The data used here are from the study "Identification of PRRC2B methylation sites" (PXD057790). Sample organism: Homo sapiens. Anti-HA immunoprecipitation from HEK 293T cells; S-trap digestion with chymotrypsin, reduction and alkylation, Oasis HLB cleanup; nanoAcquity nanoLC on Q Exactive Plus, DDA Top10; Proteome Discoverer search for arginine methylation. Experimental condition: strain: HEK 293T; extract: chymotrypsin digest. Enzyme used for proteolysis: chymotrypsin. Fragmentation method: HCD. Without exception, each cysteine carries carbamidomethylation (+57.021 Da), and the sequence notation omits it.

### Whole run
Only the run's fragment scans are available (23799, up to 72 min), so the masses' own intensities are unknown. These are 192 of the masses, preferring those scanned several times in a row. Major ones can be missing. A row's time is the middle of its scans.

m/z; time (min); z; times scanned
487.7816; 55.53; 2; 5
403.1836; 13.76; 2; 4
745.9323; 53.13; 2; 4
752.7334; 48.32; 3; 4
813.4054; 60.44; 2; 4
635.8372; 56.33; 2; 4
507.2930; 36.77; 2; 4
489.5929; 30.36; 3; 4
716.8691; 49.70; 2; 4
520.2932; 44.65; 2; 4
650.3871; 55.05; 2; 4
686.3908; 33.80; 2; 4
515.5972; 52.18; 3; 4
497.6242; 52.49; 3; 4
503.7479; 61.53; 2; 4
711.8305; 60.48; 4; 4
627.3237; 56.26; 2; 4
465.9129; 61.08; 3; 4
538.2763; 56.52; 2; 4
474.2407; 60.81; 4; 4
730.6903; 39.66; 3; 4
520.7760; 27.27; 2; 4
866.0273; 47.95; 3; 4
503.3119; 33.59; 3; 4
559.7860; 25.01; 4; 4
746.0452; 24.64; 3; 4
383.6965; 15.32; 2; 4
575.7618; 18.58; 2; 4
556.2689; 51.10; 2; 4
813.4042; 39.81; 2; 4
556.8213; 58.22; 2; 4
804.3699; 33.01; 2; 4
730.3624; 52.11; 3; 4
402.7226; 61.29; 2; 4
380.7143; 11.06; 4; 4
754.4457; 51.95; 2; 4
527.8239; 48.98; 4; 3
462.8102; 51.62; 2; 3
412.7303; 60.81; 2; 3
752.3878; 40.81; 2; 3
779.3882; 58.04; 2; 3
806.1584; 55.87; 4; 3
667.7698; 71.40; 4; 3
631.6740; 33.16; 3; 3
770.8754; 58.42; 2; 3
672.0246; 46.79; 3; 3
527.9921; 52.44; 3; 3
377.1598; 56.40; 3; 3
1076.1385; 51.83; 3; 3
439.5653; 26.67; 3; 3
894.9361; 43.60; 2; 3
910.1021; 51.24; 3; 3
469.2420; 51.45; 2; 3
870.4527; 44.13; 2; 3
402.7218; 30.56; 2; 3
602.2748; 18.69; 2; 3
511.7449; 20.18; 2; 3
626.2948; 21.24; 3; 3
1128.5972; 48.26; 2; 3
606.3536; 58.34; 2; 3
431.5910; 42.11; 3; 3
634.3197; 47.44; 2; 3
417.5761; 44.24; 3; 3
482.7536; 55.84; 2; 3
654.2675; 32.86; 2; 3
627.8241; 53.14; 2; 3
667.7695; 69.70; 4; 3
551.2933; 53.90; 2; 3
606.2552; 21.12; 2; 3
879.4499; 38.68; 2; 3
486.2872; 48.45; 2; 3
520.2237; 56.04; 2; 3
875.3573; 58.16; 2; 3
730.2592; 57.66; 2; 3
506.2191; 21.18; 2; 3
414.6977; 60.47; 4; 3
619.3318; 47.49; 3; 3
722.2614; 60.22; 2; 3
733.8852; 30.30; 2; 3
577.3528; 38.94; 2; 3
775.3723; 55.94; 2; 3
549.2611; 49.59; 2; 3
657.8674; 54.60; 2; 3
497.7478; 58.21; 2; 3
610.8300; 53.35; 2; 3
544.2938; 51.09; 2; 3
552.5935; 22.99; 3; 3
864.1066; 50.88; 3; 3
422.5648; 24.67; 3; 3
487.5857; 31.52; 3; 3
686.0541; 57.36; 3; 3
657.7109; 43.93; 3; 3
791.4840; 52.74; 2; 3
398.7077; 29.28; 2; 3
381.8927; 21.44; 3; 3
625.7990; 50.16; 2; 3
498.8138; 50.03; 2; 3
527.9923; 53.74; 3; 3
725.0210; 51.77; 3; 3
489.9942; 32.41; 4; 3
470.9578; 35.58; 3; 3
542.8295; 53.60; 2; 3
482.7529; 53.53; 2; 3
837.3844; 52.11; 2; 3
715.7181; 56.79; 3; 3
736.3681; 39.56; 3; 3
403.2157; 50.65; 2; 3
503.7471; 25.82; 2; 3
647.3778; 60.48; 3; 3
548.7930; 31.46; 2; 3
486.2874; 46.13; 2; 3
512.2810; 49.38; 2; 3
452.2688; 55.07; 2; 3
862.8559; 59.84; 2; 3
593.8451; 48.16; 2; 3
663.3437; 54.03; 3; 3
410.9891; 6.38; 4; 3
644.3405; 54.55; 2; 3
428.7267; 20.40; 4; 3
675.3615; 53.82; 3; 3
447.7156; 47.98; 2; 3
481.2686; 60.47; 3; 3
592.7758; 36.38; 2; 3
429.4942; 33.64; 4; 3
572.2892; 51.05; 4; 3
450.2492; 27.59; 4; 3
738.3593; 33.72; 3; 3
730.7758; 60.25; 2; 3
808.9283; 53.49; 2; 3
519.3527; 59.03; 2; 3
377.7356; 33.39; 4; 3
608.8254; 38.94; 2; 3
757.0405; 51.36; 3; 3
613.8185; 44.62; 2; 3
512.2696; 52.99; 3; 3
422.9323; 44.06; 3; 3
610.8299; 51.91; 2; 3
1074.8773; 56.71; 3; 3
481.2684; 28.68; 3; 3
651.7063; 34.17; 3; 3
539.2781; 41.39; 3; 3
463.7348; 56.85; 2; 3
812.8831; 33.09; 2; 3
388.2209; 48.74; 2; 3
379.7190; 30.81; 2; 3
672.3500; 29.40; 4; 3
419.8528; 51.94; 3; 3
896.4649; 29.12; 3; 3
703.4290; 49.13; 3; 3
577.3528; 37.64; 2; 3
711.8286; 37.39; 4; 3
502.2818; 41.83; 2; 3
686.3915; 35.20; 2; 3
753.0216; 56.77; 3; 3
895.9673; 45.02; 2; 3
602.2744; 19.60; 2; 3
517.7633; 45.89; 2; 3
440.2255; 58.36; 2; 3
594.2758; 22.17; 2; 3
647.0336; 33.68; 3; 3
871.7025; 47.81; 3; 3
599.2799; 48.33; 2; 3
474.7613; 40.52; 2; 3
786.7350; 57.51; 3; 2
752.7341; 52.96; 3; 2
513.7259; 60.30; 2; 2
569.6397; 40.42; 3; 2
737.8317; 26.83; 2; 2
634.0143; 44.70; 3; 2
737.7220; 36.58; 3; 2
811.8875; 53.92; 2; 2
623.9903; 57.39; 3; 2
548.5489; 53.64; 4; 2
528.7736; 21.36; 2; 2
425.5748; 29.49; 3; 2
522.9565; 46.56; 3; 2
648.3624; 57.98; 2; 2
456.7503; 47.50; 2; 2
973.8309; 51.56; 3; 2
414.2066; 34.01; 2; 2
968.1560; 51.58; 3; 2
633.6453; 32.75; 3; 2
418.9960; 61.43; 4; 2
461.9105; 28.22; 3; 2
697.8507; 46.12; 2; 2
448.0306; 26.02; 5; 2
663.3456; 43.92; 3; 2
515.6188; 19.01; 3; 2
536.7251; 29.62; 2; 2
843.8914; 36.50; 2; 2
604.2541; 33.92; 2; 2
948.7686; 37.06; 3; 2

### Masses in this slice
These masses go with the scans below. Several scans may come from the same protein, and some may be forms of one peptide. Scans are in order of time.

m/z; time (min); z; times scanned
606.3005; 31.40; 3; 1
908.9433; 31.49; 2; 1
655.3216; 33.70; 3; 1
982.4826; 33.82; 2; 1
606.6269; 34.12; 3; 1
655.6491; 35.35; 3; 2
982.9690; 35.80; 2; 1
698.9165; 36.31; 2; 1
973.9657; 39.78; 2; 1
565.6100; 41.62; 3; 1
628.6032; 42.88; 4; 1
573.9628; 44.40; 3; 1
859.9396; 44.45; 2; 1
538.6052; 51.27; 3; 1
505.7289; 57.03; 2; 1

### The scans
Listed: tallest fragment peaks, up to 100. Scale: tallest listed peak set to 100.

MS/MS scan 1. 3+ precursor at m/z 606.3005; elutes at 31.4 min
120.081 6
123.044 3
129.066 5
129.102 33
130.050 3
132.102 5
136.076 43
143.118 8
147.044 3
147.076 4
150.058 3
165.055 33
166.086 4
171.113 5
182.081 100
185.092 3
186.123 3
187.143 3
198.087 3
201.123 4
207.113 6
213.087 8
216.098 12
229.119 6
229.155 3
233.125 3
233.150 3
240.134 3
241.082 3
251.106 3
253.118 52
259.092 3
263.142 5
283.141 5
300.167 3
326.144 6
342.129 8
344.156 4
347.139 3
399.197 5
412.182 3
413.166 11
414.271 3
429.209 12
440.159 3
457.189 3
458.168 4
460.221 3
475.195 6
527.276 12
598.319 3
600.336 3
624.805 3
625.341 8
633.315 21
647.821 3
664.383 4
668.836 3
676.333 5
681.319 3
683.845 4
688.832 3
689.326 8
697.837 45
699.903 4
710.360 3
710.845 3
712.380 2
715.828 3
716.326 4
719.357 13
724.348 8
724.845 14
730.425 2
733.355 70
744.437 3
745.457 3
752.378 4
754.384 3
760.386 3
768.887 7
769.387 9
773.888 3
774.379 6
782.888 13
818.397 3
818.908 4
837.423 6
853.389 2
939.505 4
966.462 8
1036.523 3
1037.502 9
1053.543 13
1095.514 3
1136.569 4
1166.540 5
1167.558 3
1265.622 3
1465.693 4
Matched peaks: 136.076 Y immonium; 143.118 GI-CO internal; 171.113 GI internal; 182.081 y1; 185.092 PS internal; 186.123 GK internal; 213.087 PD internal; 253.118 y2; 283.141 b3-NH3; 300.167 b3; 342.129 PDE internal; 412.182 b4-NH3; 413.166 PDEA internal; 429.209 b4; 527.276 b10(2+); 624.805 b12-NH3(2+); 625.341 PSRGIN internal; 633.315 b12(2+); 688.832 b13-H2O(2+); 689.326 b13-NH3(2+); 697.837 b13(2+); 724.348 b14-H2O(2+); 724.845 b14-NH3(2+); 733.355 b14(2+); 773.888 b15-H2O(2+); 774.379 b15-NH3(2+); 782.888 b15(2+); 939.505 b9; 1036.523 b10-NH3; 1053.543 b10; 1265.622 b12; 1465.693 b14
Proposed peptide: NGKEPSRGINPDEAVAY 99%

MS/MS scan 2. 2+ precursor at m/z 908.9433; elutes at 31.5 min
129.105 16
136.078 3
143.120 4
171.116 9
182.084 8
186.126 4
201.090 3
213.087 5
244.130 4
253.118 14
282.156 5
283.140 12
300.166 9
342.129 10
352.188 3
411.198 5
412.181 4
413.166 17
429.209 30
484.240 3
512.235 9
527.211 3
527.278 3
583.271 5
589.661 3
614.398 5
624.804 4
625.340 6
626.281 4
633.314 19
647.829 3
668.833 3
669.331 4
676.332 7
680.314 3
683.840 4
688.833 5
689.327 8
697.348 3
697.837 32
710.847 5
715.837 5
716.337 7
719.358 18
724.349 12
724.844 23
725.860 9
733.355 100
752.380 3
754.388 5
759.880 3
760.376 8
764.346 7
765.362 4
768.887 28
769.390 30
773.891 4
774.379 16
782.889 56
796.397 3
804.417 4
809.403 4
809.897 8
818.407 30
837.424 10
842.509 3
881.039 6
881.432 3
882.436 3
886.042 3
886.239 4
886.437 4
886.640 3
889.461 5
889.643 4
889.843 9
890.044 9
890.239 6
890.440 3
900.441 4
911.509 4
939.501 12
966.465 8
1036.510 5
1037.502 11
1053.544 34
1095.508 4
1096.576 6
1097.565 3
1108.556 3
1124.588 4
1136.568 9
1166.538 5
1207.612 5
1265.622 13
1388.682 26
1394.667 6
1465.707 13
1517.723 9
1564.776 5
Same neutral mass as scan 1, at another charge and at about the same time. Shared peaks include that scan's b12, b12(2+), b13(2+), b14, b14(2+), b15(2+), y1 and y2.
Matched peaks: 136.078 Y immonium; 182.084 y1; 213.087 PD internal; 253.118 y2; 282.156 b3-H2O; 283.140 b3-NH3; 300.166 b3; 342.129 PDE internal; 352.188 y3; 411.198 b4-H2O; 412.181 b4-NH3; 413.166 PDEA internal; 429.209 b4; 512.235 PDEAV internal; 527.278 b10(2+); 583.271 PDEAVA internal; 624.804 b12-NH3(2+); 625.340 PSRGIN internal; 633.314 b12(2+); 688.833 b13-H2O(2+); 689.327 b13-NH3(2+); 697.837 b13(2+); 724.349 b14-H2O(2+); 724.844 b14-NH3(2+); 733.355 b14(2+); 764.346 y7; 769.390 b7; 773.891 b15-H2O(2+); 774.379 b15-NH3(2+); 782.889 b15(2+); 809.897 b16-NH3(2+); 818.407 b16(2+); 911.509 a9; 939.501 b9; 1036.510 b10-NH3; 1053.544 b10; 1265.622 b12; 1388.682 y13; 1394.667 b13; 1465.707 b14; 1517.723 y14; 1564.776 b15
Proposed peptide: NGKEPSRGINPDEAVAY 99%

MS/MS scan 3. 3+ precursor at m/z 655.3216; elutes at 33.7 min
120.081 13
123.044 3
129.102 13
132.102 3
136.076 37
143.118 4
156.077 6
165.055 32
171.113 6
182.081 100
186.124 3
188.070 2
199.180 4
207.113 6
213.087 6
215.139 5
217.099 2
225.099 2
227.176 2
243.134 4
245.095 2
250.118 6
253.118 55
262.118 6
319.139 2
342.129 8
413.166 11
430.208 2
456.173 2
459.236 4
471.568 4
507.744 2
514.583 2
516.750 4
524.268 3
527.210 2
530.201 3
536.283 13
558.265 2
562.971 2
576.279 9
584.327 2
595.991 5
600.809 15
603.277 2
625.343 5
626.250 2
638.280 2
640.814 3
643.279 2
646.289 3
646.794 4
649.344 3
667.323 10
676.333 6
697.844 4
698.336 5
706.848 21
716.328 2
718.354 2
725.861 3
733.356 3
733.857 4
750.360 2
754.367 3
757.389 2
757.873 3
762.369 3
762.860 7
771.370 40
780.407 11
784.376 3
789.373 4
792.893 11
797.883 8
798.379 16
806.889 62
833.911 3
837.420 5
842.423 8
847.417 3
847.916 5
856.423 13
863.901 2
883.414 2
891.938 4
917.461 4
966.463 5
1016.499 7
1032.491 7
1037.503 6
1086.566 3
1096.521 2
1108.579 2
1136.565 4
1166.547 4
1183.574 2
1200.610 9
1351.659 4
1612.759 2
Relative to scan 1, the neutral mass is about 147.06 Da heavier. Recurring here: that scan's y1 and y2. Shifted by that mass, divided by the ion's charge: scan 1's b4 to 576.279 (b5 here), b9 to 1086.566 (b10 here), b10 to 1200.610 (b11 here), b10(2+) to 600.809 (b11(2+) here), b12(2+) to 706.848 (b13(2+) here).
Matched peaks: 120.081 F immonium; 136.076 Y immonium; 143.118 GI-CO internal; 171.113 GI internal; 182.081 y1; 186.124 GK internal; 213.087 PD internal; 245.095 b2-NH3; 253.118 y2; 262.118 b2; 319.139 b3; 342.129 PDE internal; 413.166 PDEA internal; 430.208 b4-NH3; 456.173 NPDE internal; 558.265 b5-H2O; 576.279 b5; 600.809 b11(2+); 625.343 PSRGIN internal; 697.844 b13-H2O(2+); 698.336 b13-NH3(2+); 706.848 b13(2+); 750.360 y14-H2O(2+); 762.369 b14-H2O(2+); 762.860 b14-NH3(2+); 771.370 b14(2+); 797.883 b15-H2O(2+); 798.379 b15-NH3(2+); 806.889 b15(2+); 847.417 b16-H2O(2+); 847.916 b16-NH3(2+); 856.423 b16(2+); 891.938 b17(2+); 1086.566 b10; 1183.574 b11-NH3; 1200.610 b11; 1612.759 b15
Proposed peptide: FNGKEPSRGINPDEAVAY 99%

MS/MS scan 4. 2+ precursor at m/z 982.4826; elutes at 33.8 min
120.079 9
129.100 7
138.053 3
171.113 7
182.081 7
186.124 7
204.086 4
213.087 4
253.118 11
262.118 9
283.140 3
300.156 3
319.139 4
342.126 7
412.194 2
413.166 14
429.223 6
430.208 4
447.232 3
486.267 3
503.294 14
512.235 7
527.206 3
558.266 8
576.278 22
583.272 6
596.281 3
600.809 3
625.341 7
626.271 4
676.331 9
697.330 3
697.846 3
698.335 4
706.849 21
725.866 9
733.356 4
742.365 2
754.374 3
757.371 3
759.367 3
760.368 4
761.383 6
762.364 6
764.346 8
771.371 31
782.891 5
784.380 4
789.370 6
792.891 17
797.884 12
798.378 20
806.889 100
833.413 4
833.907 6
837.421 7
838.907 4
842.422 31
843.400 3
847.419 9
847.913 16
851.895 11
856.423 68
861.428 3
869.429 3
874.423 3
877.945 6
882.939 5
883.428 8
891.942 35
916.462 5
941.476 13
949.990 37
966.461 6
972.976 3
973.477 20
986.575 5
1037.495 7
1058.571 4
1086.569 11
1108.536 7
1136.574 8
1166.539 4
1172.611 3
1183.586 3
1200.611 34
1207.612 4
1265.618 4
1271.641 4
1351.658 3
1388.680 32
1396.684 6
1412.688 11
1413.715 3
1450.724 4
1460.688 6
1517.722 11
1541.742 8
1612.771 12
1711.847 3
The same neutral mass as scan 3, at another charge and at about the same time. Shared peaks include scan 3's b13(2+), b14(2+), b15, b15(2+), b16(2+), b17(2+), y1 and y2.
Matched peaks: 120.079 F immonium; 171.113 GI internal; 182.081 y1; 186.124 GK internal; 213.087 PD internal; 253.118 y2; 262.118 b2; 300.156 EAV internal; 319.139 b3; 413.166 PDEA internal; 429.223 b4-H2O; 430.208 b4-NH3; 447.232 b4; 512.235 PDEAV internal; 558.266 b5-H2O; 576.278 b5; 583.272 PDEAVA internal; 600.809 b11(2+); 625.341 PSRGIN internal; 697.846 b13-H2O(2+); 698.335 b13-NH3(2+); 706.849 b13(2+); 759.367 y14(2+); 760.368 b7; 762.364 b14-H2O(2+); 764.346 y7; 771.371 b14(2+); 797.884 b15-H2O(2+); 798.378 b15-NH3(2+); 806.889 b15(2+); 847.419 b16-H2O(2+); 847.913 b16-NH3(2+); 856.423 b16(2+); 882.939 b17-H2O(2+); 883.428 b17-NH3(2+); 891.942 b17(2+); 916.462 b8; 973.477 b9; 1058.571 a10; 1086.569 b10; 1172.611 a11; 1183.586 b11-NH3; 1200.611 b11; 1388.680 y13; 1412.688 b13; 1517.722 y14; 1541.742 b14; 1612.771 b15; 1711.847 b16
Proposed peptide: FNGKEPSRGINPDEAVAY 99%

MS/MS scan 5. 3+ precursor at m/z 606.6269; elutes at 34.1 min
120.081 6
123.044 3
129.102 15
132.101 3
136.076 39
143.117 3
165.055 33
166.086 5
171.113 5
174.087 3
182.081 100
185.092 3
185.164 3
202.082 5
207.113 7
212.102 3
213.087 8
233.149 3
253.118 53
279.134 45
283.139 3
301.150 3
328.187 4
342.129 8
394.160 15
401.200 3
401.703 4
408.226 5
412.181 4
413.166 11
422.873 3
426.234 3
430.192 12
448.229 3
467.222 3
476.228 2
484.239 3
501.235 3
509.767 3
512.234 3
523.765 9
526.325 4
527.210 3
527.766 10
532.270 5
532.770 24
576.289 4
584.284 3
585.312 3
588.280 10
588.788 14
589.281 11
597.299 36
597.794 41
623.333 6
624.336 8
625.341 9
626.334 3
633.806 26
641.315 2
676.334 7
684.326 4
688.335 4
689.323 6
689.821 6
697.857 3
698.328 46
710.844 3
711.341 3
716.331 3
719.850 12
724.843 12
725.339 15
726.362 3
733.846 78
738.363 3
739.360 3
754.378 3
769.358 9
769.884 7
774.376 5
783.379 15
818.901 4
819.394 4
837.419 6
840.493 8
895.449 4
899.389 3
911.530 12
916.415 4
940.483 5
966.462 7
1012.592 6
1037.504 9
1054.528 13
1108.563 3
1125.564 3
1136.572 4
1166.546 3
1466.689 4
Compared with scan 1, this peptide measures about 0.98 Da heavier. The peaks in common include scan 1's y1 and y2. Shifted by that mass, divided by the ion's charge: that scan's b3 to 301.150, b4 to 430.192, b9 to 940.483, b10 to 1054.528, b10(2+) to 527.766.
Matched peaks: 136.076 Y immonium; 143.117 GI-CO internal; 171.113 GI internal; 182.081 y1; 185.092 PS internal; 212.102 NP internal; 213.087 PD internal; 253.118 y2; 283.139 b3-H2O; 301.150 b3; 342.129 PDE internal; 412.181 b4-H2O; 413.166 b4-NH3; 430.192 b4; 512.234 PDEAV internal; 527.766 b10(2+); 576.289 b11(2+); 625.341 PSRGIN internal; 633.806 b12(2+); 689.323 b13-H2O(2+); 689.821 b13-NH3(2+); 698.328 b13(2+); 724.843 b14-H2O(2+); 725.339 b14-NH3(2+); 733.846 b14(2+); 774.376 b15-H2O(2+); 783.379 b15(2+); 818.901 b16(2+); 940.483 b9; 1037.504 b10-NH3; 1054.528 b10; 1466.689 b14
Proposed peptide: N[Deamidated]GKEPSRGINPDEAVAY 95%

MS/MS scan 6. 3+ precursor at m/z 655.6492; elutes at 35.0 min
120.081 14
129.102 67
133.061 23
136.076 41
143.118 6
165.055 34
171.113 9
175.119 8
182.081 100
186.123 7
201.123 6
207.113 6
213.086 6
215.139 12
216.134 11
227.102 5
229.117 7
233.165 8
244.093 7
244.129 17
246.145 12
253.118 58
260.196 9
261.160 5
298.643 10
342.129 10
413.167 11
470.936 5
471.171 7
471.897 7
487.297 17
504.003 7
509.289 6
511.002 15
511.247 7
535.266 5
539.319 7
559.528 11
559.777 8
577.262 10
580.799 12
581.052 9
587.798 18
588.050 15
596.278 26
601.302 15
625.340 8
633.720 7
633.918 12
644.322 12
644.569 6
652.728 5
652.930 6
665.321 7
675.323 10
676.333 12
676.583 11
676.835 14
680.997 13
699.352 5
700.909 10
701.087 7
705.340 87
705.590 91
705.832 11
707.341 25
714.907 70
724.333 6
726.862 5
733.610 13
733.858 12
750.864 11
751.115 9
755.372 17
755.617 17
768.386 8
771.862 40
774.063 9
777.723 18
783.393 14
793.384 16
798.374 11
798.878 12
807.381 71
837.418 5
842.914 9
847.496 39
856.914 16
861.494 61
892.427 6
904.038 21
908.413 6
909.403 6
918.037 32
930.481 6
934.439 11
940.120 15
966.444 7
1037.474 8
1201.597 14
Compared with scan 4, this peptide measures about 0.98 Da heavier. Shared peaks include scan 4's y1 and y2. Shifted by that mass, divided by the ion's charge: that scan's b5 to 577.262, b11 to 1201.597, b11(2+) to 601.302, b13(2+) to 707.341, b14(2+) to 771.862.
Matched peaks: 120.081 F immonium; 136.076 Y immonium; 182.081 y1; 253.118 y2; 342.129 PDE internal; 413.167 PDEA internal; 577.262 b5; 601.302 b11(2+); 625.340 PSRGIN internal; 707.341 b13(2+); 771.862 b14(2+); 798.374 b15-H2O(2+); 798.878 b15-H2O(2+) M+1; 807.381 b15(2+); 842.914 y16-H2O(2+); 856.914 b16(2+); 892.427 b17(2+); 1201.597 b11
Proposed peptide: FN[Deamidated]GKEPSRGINPDEAVAY 85%

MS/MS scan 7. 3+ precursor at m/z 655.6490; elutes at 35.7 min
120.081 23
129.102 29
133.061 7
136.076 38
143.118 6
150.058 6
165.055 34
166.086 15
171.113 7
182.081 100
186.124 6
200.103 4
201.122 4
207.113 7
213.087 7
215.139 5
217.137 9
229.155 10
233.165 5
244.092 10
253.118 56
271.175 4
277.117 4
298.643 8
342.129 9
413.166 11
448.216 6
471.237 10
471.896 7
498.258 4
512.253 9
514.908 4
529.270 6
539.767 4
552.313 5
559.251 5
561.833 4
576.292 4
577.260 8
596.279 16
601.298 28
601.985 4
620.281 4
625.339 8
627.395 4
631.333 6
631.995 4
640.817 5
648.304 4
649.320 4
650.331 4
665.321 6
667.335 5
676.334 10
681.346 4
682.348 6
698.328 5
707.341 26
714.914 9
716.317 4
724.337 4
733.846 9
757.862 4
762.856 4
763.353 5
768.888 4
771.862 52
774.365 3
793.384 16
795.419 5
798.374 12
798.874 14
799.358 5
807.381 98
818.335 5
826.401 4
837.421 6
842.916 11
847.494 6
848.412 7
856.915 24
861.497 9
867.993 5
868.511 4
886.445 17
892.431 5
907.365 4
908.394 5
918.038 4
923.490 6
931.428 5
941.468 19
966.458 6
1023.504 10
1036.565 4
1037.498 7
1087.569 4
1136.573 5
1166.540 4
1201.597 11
The same precursor as scan 6. Recurring here: scan 6's b11(2+), b13(2+), b14(2+), b15(2+), b16(2+), b17(2+), y1 and y2.
Matched peaks: 120.081 F immonium; 136.076 Y immonium; 143.118 GI-CO internal; 171.113 GI internal; 182.081 y1; 186.124 GK internal; 213.087 PD internal; 253.118 y2; 342.129 PDE internal; 413.166 PDEA internal; 448.216 b4; 559.251 b5-H2O; 577.260 b5; 601.298 b11(2+); 625.339 PSRGIN internal; 640.817 b12-H2O(2+); 707.341 b13(2+); 762.856 b14-H2O(2+); 763.353 b14-NH3(2+); 771.862 b14(2+); 798.374 b15-H2O(2+); 798.874 b15-NH3(2+); 807.381 b15(2+); 842.916 y16-H2O(2+); 856.915 b16(2+); 892.431 b17(2+); 1201.597 b11
Proposed peptide: FN[Deamidated]GKEPSRGINPDEAVAY 98%

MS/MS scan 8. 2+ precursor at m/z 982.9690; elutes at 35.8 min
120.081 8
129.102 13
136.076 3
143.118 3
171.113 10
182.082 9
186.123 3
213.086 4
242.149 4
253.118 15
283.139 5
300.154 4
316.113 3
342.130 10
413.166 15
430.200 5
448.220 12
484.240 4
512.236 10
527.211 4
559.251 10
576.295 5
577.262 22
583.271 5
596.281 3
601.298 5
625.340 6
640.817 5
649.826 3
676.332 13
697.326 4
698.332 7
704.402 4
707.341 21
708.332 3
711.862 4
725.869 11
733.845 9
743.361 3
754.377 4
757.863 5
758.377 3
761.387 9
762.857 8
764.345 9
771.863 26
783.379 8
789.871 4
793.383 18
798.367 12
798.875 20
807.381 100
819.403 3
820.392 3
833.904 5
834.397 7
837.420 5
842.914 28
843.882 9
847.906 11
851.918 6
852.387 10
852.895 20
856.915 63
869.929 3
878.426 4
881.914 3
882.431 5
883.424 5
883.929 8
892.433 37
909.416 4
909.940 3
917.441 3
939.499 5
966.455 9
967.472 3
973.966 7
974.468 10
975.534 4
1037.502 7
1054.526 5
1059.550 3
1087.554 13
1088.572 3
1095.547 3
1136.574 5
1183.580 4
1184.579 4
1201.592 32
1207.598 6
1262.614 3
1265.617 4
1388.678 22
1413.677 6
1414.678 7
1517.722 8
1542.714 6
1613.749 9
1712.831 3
Same neutral mass as scan 7, at another charge and at about the same time. The peaks in common include that scan's b11(2+), b13(2+), b14(2+), b15(2+), b16(2+), b17(2+), y1 and y2.
Matched peaks: 120.081 F immonium; 136.076 Y immonium; 143.118 GI-CO internal; 171.113 GI internal; 182.082 y1; 186.123 GK internal; 213.086 PD internal; 242.149 AVA internal; 253.118 y2; 300.154 EAV internal; 316.113 DEA internal; 342.130 PDE internal; 413.166 PDEA internal; 448.220 b4; 512.236 PDEAV internal; 559.251 b5-H2O; 577.262 b5; 583.271 PDEAVA internal; 601.298 b11(2+); 625.340 PSRGIN internal; 640.817 b12-H2O(2+); 649.826 b12(2+); 698.332 b13-H2O(2+); 707.341 b13(2+); 762.857 b14-H2O(2+); 764.345 y7; 771.863 b14(2+); 798.875 b15-NH3(2+); 807.381 b15(2+); 842.914 y16-H2O(2+); 847.906 b16-H2O(2+); 851.918 y16(2+); 856.915 b16(2+); 883.424 b17-H2O(2+); 883.929 b17-H2O(2+) M+1; 892.433 b17(2+); 917.441 b8; 973.966 p-H2O(2+); 974.468 b9; 1087.554 b10; 1183.580 b11-H2O; 1184.579 b11-NH3; 1201.592 b11; 1388.678 y13; 1413.677 b13; 1414.678 b13 M+1; 1517.722 y14; 1542.714 b14; 1613.749 b15; 1712.831 b16
Proposed peptide: FN[Deamidated]GKEPSRGINPDEAVAY 98%

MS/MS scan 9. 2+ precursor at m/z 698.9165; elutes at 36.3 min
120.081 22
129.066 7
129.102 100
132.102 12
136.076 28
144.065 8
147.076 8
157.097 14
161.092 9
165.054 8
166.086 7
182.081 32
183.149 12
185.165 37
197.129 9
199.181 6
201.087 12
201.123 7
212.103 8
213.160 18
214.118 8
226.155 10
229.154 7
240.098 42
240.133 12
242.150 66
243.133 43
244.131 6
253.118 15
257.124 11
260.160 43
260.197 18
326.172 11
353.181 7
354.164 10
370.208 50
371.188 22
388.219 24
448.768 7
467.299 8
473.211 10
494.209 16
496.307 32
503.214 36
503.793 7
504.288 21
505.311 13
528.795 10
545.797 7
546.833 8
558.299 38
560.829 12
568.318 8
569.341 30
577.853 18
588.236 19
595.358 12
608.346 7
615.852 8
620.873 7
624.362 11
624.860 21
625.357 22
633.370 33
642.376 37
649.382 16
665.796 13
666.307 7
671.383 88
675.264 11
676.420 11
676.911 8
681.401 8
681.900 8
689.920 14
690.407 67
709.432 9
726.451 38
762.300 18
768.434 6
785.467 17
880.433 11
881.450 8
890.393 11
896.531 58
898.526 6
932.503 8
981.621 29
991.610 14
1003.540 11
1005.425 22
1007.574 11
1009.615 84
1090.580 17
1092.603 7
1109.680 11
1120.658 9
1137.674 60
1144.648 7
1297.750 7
Matched peaks: 129.102 a2; 132.102 y1; 157.097 b2; 214.118 b3; 226.155 PK internal; 242.150 y2-H2O; 243.133 y2-NH3; 257.124 QQ internal; 260.160 y2; 370.208 y3-H2O; 371.188 y3-NH3; 388.219 y3; 448.768 b9(2+); 467.299 PKIQ internal; 496.307 b10-H2O(2+); 505.311 b10(2+); 558.299 b6; 560.829 b11-NH3(2+); 569.341 b11(2+); 595.358 PKIQQ internal; 620.873 y11(2+); 624.362 b12-H2O(2+); 624.860 b12-NH3(2+); 625.357 b12-NH3(2+) M+1; 633.370 b12(2+); 649.382 y12(2+); 671.383 b7; 690.407 p-NH3(2+); 726.451 y6; 768.434 b8; 896.531 b9; 981.621 a10; 991.610 b10-H2O; 1009.615 b10; 1109.680 a11; 1137.674 b11; 1297.750 y12
Proposed peptide: VGGSTRIPKIQQL 99%

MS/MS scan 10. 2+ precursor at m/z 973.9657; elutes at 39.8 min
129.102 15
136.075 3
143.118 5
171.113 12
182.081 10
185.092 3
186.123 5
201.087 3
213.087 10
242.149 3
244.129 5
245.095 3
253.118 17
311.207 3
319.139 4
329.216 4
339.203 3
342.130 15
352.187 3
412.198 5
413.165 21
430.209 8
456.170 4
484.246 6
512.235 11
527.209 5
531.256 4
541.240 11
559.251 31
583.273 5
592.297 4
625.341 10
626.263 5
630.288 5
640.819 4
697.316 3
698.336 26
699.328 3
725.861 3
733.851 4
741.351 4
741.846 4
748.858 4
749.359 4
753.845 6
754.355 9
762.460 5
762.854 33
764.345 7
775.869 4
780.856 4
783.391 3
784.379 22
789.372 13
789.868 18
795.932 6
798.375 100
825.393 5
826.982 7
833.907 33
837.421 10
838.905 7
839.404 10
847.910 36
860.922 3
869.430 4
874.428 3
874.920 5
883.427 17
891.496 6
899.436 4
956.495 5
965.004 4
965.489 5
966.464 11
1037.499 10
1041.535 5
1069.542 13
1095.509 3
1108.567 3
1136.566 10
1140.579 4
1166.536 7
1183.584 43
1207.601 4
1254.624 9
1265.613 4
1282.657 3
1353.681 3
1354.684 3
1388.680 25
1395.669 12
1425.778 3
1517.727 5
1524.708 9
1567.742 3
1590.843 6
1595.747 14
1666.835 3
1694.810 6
Compared with scan 3, this peptide measures about 17.03 Da lighter. The peaks in common include scan 3's y1 and y2. Moved by the same mass, divided by the ion's charge: scan 3's b2 to 245.095, b5 to 559.251, b10 to 1069.542, b11 to 1183.584, b11(2+) to 592.297.
Matched peaks: 136.075 Y immonium; 143.118 GI-CO internal; 171.113 GI internal; 182.081 y1; 185.092 PS internal; 186.123 GK internal; 201.087 EA internal; 213.087 PD internal; 242.149 AVA internal; 245.095 b2; 253.118 y2; 342.130 PDE internal; 352.187 y3; 412.198 b4-H2O; 413.165 PDEA internal; 430.209 b4; 456.170 NPDE internal; 512.235 PDEAV internal; 531.256 a5; 541.240 b5-H2O; 559.251 b5; 583.273 PDEAVA internal; 592.297 b11(2+); 625.341 PSRGIN internal; 640.819 b12(2+); 698.336 b13(2+); 753.845 b14-H2O(2+); 762.854 b14(2+); 764.345 y7; 789.372 b15-H2O(2+); 789.868 b15-NH3(2+); 798.375 b15(2+); 838.905 b16-H2O(2+); 839.404 b16-NH3(2+); 847.910 b16(2+); 874.428 b17-H2O(2+); 874.920 b17-NH3(2+); 883.427 b17(2+); 899.436 b8; 1069.542 b10; 1183.584 b11; 1388.680 y13; 1395.669 b13; 1517.727 y14; 1524.708 b14; 1567.742 a15; 1595.747 b15; 1694.810 b16
Proposed peptide: FN[Ammonia-loss]GKEPSRGINPDEAVAY 70%

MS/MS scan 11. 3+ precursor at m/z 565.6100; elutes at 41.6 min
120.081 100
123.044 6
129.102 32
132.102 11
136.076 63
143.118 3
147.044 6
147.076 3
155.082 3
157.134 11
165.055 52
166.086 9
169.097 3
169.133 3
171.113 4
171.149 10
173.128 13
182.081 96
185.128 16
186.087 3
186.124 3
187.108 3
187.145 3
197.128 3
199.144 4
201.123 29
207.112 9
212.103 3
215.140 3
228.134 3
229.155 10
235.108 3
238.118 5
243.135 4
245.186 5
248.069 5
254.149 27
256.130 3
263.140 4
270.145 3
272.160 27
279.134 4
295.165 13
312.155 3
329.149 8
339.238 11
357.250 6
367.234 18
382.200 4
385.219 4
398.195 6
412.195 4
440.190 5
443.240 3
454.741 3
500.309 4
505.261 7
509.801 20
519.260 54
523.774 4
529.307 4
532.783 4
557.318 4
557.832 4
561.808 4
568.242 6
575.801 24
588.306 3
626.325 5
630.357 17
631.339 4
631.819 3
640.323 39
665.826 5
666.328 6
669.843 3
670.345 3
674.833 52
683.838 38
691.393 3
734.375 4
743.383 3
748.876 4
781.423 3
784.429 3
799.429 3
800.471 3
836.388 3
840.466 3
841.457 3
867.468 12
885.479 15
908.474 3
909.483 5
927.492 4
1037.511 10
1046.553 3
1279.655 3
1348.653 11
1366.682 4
Matched peaks: 120.081 F immonium; 136.076 Y immonium; 147.076 a2; 182.081 y1; 207.112 SF-CO internal; 215.140 IE-CO internal; 235.108 SF internal; 243.135 IE internal; 329.149 y2; 398.195 b7(2+); 412.195 a4; 440.190 b4; 454.741 b8(2+); 519.260 b9(2+); 568.242 b5; 575.801 b10(2+); 631.819 b11-NH3(2+); 640.323 b11(2+); 674.833 b12-H2O(2+); 683.838 b12(2+); 908.474 b8; 1037.511 b9; 1279.655 b11; 1348.653 b12-H2O; 1366.682 b12
Proposed peptide: SSQHQARIEIESFY 99%

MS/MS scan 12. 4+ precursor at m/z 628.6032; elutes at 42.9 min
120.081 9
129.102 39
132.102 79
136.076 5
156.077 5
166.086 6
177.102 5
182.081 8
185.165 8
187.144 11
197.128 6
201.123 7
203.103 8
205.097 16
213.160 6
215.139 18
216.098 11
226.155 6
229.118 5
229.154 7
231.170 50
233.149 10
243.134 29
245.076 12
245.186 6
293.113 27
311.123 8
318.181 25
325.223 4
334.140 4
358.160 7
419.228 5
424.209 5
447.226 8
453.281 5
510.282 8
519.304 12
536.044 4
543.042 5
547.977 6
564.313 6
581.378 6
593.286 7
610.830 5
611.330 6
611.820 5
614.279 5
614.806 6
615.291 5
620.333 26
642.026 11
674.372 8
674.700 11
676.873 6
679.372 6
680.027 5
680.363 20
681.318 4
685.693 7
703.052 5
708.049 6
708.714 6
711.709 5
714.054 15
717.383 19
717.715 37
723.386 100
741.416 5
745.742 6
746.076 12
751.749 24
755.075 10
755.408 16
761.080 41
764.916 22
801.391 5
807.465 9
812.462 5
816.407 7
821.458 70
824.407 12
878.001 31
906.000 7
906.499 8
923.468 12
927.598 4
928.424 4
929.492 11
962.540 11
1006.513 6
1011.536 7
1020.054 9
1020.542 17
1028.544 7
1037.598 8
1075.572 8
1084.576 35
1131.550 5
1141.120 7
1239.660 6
Matched peaks: 132.102 y1; 213.160 y2-H2O; 226.155 b2; 231.170 y2; 325.223 b3; 358.160 LED internal; 453.281 b4; 519.304 b9(2+); 581.378 b5; 611.820 b11-NH3(2+); 620.333 b11(2+); 642.026 b17(3+); 676.873 b12(2+); 723.386 b19(3+); 761.080 b20(3+); 906.000 b16(2+); 906.499 b16(2+) M+1; 962.540 b17(2+); 1011.536 b18-NH3(2+); 1020.054 b18(2+); 1037.598 b9; 1075.572 b19-H2O(2+); 1084.576 b19(2+); 1141.120 b20(2+); 1239.660 b11
Proposed peptide: KPVQKVLEDSDLKKSDIDEIVL 99%

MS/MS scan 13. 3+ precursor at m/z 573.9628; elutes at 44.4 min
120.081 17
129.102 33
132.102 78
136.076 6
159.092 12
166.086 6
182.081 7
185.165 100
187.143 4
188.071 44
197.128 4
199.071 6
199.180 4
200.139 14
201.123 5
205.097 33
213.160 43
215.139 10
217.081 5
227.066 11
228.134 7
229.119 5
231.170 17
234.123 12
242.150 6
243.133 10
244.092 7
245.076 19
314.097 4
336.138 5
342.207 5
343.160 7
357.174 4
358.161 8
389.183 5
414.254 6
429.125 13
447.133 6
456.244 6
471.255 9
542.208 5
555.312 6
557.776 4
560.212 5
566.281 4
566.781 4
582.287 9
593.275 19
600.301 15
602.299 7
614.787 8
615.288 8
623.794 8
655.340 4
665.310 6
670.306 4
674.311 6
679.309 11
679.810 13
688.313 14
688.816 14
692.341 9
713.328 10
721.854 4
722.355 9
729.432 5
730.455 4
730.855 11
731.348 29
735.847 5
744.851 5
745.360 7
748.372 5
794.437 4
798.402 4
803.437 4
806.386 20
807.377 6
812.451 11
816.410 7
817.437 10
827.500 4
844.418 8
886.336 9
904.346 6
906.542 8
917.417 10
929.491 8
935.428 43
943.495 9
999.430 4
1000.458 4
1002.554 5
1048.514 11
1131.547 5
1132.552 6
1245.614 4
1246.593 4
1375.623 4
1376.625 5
Matched peaks: 132.102 y1; 213.160 y2-H2O; 217.081 a2; 227.066 b2-H2O; 231.170 y2; 245.076 b2; 314.097 b3-H2O; 358.161 IDE internal; 429.125 b4-H2O; 447.133 b4; 542.208 b5-H2O; 560.212 b5; 566.281 b10(2+); 566.781 b10(2+) M+1; 614.787 b11-H2O(2+); 615.288 b11-NH3(2+); 623.794 b11(2+); 670.306 b6-H2O; 679.309 b12-H2O(2+); 679.810 b12-NH3(2+); 688.313 b6; 735.847 b13-H2O(2+); 744.851 b13(2+); 798.402 b7-H2O; 816.410 b7; 1000.458 b9-H2O; 1131.547 b10; 1132.552 b10 M+1; 1246.593 b11; 1375.623 b12; 1376.625 b12 M+1
Proposed peptide: EDSDLKKSDIDEIVL selected as M+1 99%

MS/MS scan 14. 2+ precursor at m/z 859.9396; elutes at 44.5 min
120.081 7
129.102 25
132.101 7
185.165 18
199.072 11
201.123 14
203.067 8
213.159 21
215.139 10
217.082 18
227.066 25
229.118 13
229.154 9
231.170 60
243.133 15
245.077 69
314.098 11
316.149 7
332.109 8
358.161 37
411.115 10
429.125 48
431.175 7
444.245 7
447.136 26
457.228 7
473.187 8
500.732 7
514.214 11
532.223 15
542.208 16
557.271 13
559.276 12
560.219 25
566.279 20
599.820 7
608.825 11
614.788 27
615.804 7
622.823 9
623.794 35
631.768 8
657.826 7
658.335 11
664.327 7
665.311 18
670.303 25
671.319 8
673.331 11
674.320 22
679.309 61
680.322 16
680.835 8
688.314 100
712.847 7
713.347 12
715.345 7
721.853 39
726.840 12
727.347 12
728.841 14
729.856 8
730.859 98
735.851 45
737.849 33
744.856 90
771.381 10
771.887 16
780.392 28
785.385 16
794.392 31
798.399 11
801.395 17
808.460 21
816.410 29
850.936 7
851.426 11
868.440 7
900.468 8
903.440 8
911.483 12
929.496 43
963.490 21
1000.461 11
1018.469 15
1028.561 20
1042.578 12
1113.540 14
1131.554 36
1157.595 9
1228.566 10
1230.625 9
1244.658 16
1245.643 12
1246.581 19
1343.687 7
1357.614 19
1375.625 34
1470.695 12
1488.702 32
Compared with scan 12, this peptide measures about 792.52 Da lighter. Shared peaks include scan 12's y1 and y2. Shifted by that mass, divided by the ion's charge: that scan's b9 to 245.077 (b2 here), b11 to 447.136 (b4 here), b17(2+) to 566.279 (b10(2+) here), b18(2+) to 623.794 (b11(2+) here), b20(2+) to 744.856 (b13(2+) here).
Matched peaks: 132.101 y1; 201.123 DL-CO internal; 203.067 DS internal; 213.159 y2-H2O; 215.139 EI-CO internal; 217.082 a2; 227.066 b2-H2O; 229.118 DL internal; 231.170 y2; 243.133 EI internal; 245.077 b2; 314.098 b3-H2O; 316.149 SDL internal; 332.109 b3; 358.161 IDE internal; 429.125 b4-H2O; 431.175 DSDL internal; 444.245 SDLK internal; 447.136 b4; 457.228 DEIV internal; 473.187 DIDE internal; 500.732 b9-H2O(2+); 532.223 a5; 542.208 b5-H2O; 557.271 b10-H2O(2+); 560.219 b5; 566.279 b10(2+); 614.788 b11-H2O(2+); 623.794 b11(2+); 670.303 b6-H2O; 679.309 b12-H2O(2+); 688.314 b6; 735.851 b13-H2O(2+); 744.856 b13(2+); 785.385 b14-H2O(2+); 794.392 b14(2+); 798.399 b7-H2O; 816.410 b7; 850.936 p-H2O(2+); 851.426 p-NH3(2+); 903.440 b8; 1000.461 b9-H2O; 1018.469 b9; 1113.540 b10-H2O; 1131.554 b10; 1228.566 b11-H2O; 1246.581 b11; 1357.614 b12-H2O; 1375.625 b12; 1470.695 b13-H2O; 1488.702 b13
Proposed peptide: EDSDLKKSDIDEIVL 99%

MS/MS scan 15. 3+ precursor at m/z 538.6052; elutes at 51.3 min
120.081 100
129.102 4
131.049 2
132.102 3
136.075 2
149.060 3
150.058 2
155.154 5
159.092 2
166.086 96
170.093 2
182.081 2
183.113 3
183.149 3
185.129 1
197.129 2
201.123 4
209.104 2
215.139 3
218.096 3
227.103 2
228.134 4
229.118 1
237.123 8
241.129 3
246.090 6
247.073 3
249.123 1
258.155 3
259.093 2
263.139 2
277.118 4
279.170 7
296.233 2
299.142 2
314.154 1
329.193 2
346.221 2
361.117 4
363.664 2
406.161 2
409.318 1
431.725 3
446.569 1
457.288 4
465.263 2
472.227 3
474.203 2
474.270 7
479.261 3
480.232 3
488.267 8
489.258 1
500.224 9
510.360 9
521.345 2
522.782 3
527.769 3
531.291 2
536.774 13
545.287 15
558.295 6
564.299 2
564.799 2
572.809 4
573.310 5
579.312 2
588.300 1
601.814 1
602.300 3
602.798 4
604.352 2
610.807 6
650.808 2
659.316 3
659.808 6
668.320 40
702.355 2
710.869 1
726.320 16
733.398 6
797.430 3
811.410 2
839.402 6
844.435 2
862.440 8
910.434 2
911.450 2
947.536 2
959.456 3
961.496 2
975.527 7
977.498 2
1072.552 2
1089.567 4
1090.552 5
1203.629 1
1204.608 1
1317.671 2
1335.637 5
Matched peaks: 120.081 F immonium; 166.086 y1; 201.123 DL-CO internal; 218.096 NM-CO internal; 228.134 LN internal; 229.118 DL internal; 241.129 b2-NH3; 246.090 NM internal; 247.073 MD internal; 249.123 FE-CO internal; 258.155 b2; 259.093 EE internal; 277.118 FE internal; 279.170 y2; 329.193 b3; 361.117 NMD internal; 406.161 FEE internal; 431.725 b7(2+); 457.288 b4; 474.203 LNMD internal; 479.261 b8-H2O(2+); 488.267 b8(2+); 536.774 b9-NH3(2+); 545.287 b9(2+); 602.300 b10-NH3(2+); 602.798 b10-NH3(2+) M+1; 604.352 b5; 610.807 b10(2+); 659.316 b11-H2O(2+); 659.808 b11-NH3(2+); 668.320 b11(2+); 733.398 b6; 844.435 b7-H2O; 862.440 b7; 947.536 a8; 975.527 b8; 1089.567 b9; 1335.637 b11
Proposed peptide: TRAKFEELNMDLF 99%

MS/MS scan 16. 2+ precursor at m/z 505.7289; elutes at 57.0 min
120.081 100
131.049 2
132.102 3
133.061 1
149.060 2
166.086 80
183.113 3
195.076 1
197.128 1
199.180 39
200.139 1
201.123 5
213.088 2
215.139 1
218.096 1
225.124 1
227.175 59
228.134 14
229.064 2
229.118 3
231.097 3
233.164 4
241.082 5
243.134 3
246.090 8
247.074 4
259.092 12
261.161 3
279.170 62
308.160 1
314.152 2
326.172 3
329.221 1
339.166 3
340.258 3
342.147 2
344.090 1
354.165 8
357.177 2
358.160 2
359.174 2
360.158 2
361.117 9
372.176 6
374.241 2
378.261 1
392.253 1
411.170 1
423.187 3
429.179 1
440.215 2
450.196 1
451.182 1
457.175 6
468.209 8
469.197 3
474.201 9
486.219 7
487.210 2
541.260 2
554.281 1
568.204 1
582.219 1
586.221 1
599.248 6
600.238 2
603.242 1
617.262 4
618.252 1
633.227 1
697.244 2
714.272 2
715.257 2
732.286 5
Compared with scan 15, the neutral mass is about 603.35 Da lighter. The peaks in common include that scan's y1 and y2. Moved by the same mass: scan 15's b7 to 259.092 (b2 here), b8 to 372.176 (b3 here), b9 to 486.219 (b4 here), b11 to 732.286 (b6 here).
Matched peaks: 120.081 F immonium; 166.086 y1; 200.139 LN-CO internal; 201.123 DL-CO internal; 215.139 EL-CO internal; 218.096 NM-CO internal; 225.124 EL-H2O internal; 228.134 LN internal; 229.118 DL internal; 231.097 a2; 241.082 b2-H2O; 243.134 EL internal; 246.090 NM internal; 247.074 MD internal; 259.092 b2; 261.161 y2-H2O; 279.170 y2; 339.166 ELN-H2O internal; 354.165 b3-H2O; 357.177 ELN internal; 359.174 LNM internal; 360.158 MDL internal; 361.117 NMD internal; 372.176 b3; 468.209 b4-H2O; 469.197 b4-NH3; 474.201 LNMD internal; 486.219 b4; 599.248 b5-H2O; 600.238 b5-NH3; 617.262 b5; 714.272 b6-H2O; 715.257 b6-NH3; 732.286 b6
Proposed peptide: EELNMDLF 95%

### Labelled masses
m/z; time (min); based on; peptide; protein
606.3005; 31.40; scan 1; NGKEPSRGINPDEAVAY; HSPA5
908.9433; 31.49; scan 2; NGKEPSRGINPDEAVAY; HSPA5
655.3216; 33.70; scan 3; FNGKEPSRGINPDEAVAY; HSPA5
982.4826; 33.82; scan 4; FNGKEPSRGINPDEAVAY; HSPA5
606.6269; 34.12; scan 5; N[Deamidated]GKEPSRGINPDEAVAY; HSPA5
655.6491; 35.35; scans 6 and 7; FN[Deamidated]GKEPSRGINPDEAVAY; HSPA5
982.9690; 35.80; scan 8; FN[Deamidated]GKEPSRGINPDEAVAY; HSPA5
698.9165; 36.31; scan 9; VGGSTRIPKIQQL; HSPA5
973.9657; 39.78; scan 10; FN[Ammonia-loss]GKEPSRGINPDEAVAY (uncertain); HSPA5, if the peptide is right
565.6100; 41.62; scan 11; SSQHQARIEIESFY; HSPA5
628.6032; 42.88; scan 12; KPVQKVLEDSDLKKSDIDEIVL; HSPA5
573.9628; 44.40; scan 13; EDSDLKKSDIDEIVL selected as M+1; HSPA5
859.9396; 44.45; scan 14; EDSDLKKSDIDEIVL; HSPA5
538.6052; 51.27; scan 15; TRAKFEELNMDLF; HSPA5
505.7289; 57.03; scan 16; EELNMDLF; HSPA5

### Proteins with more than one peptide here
- Scans 1, 2, 3, 4, 5, 6, 7, 8, 9, 11, 12, 13, 14, 15 and 16: 8 peptides of Endoplasmic reticulum chaperone BiP (HSPA5, P11021). These scans cover residues 300-313, 323-335, 340-374 and 379-396 of its 654 residues. Scan 10 may belong here too.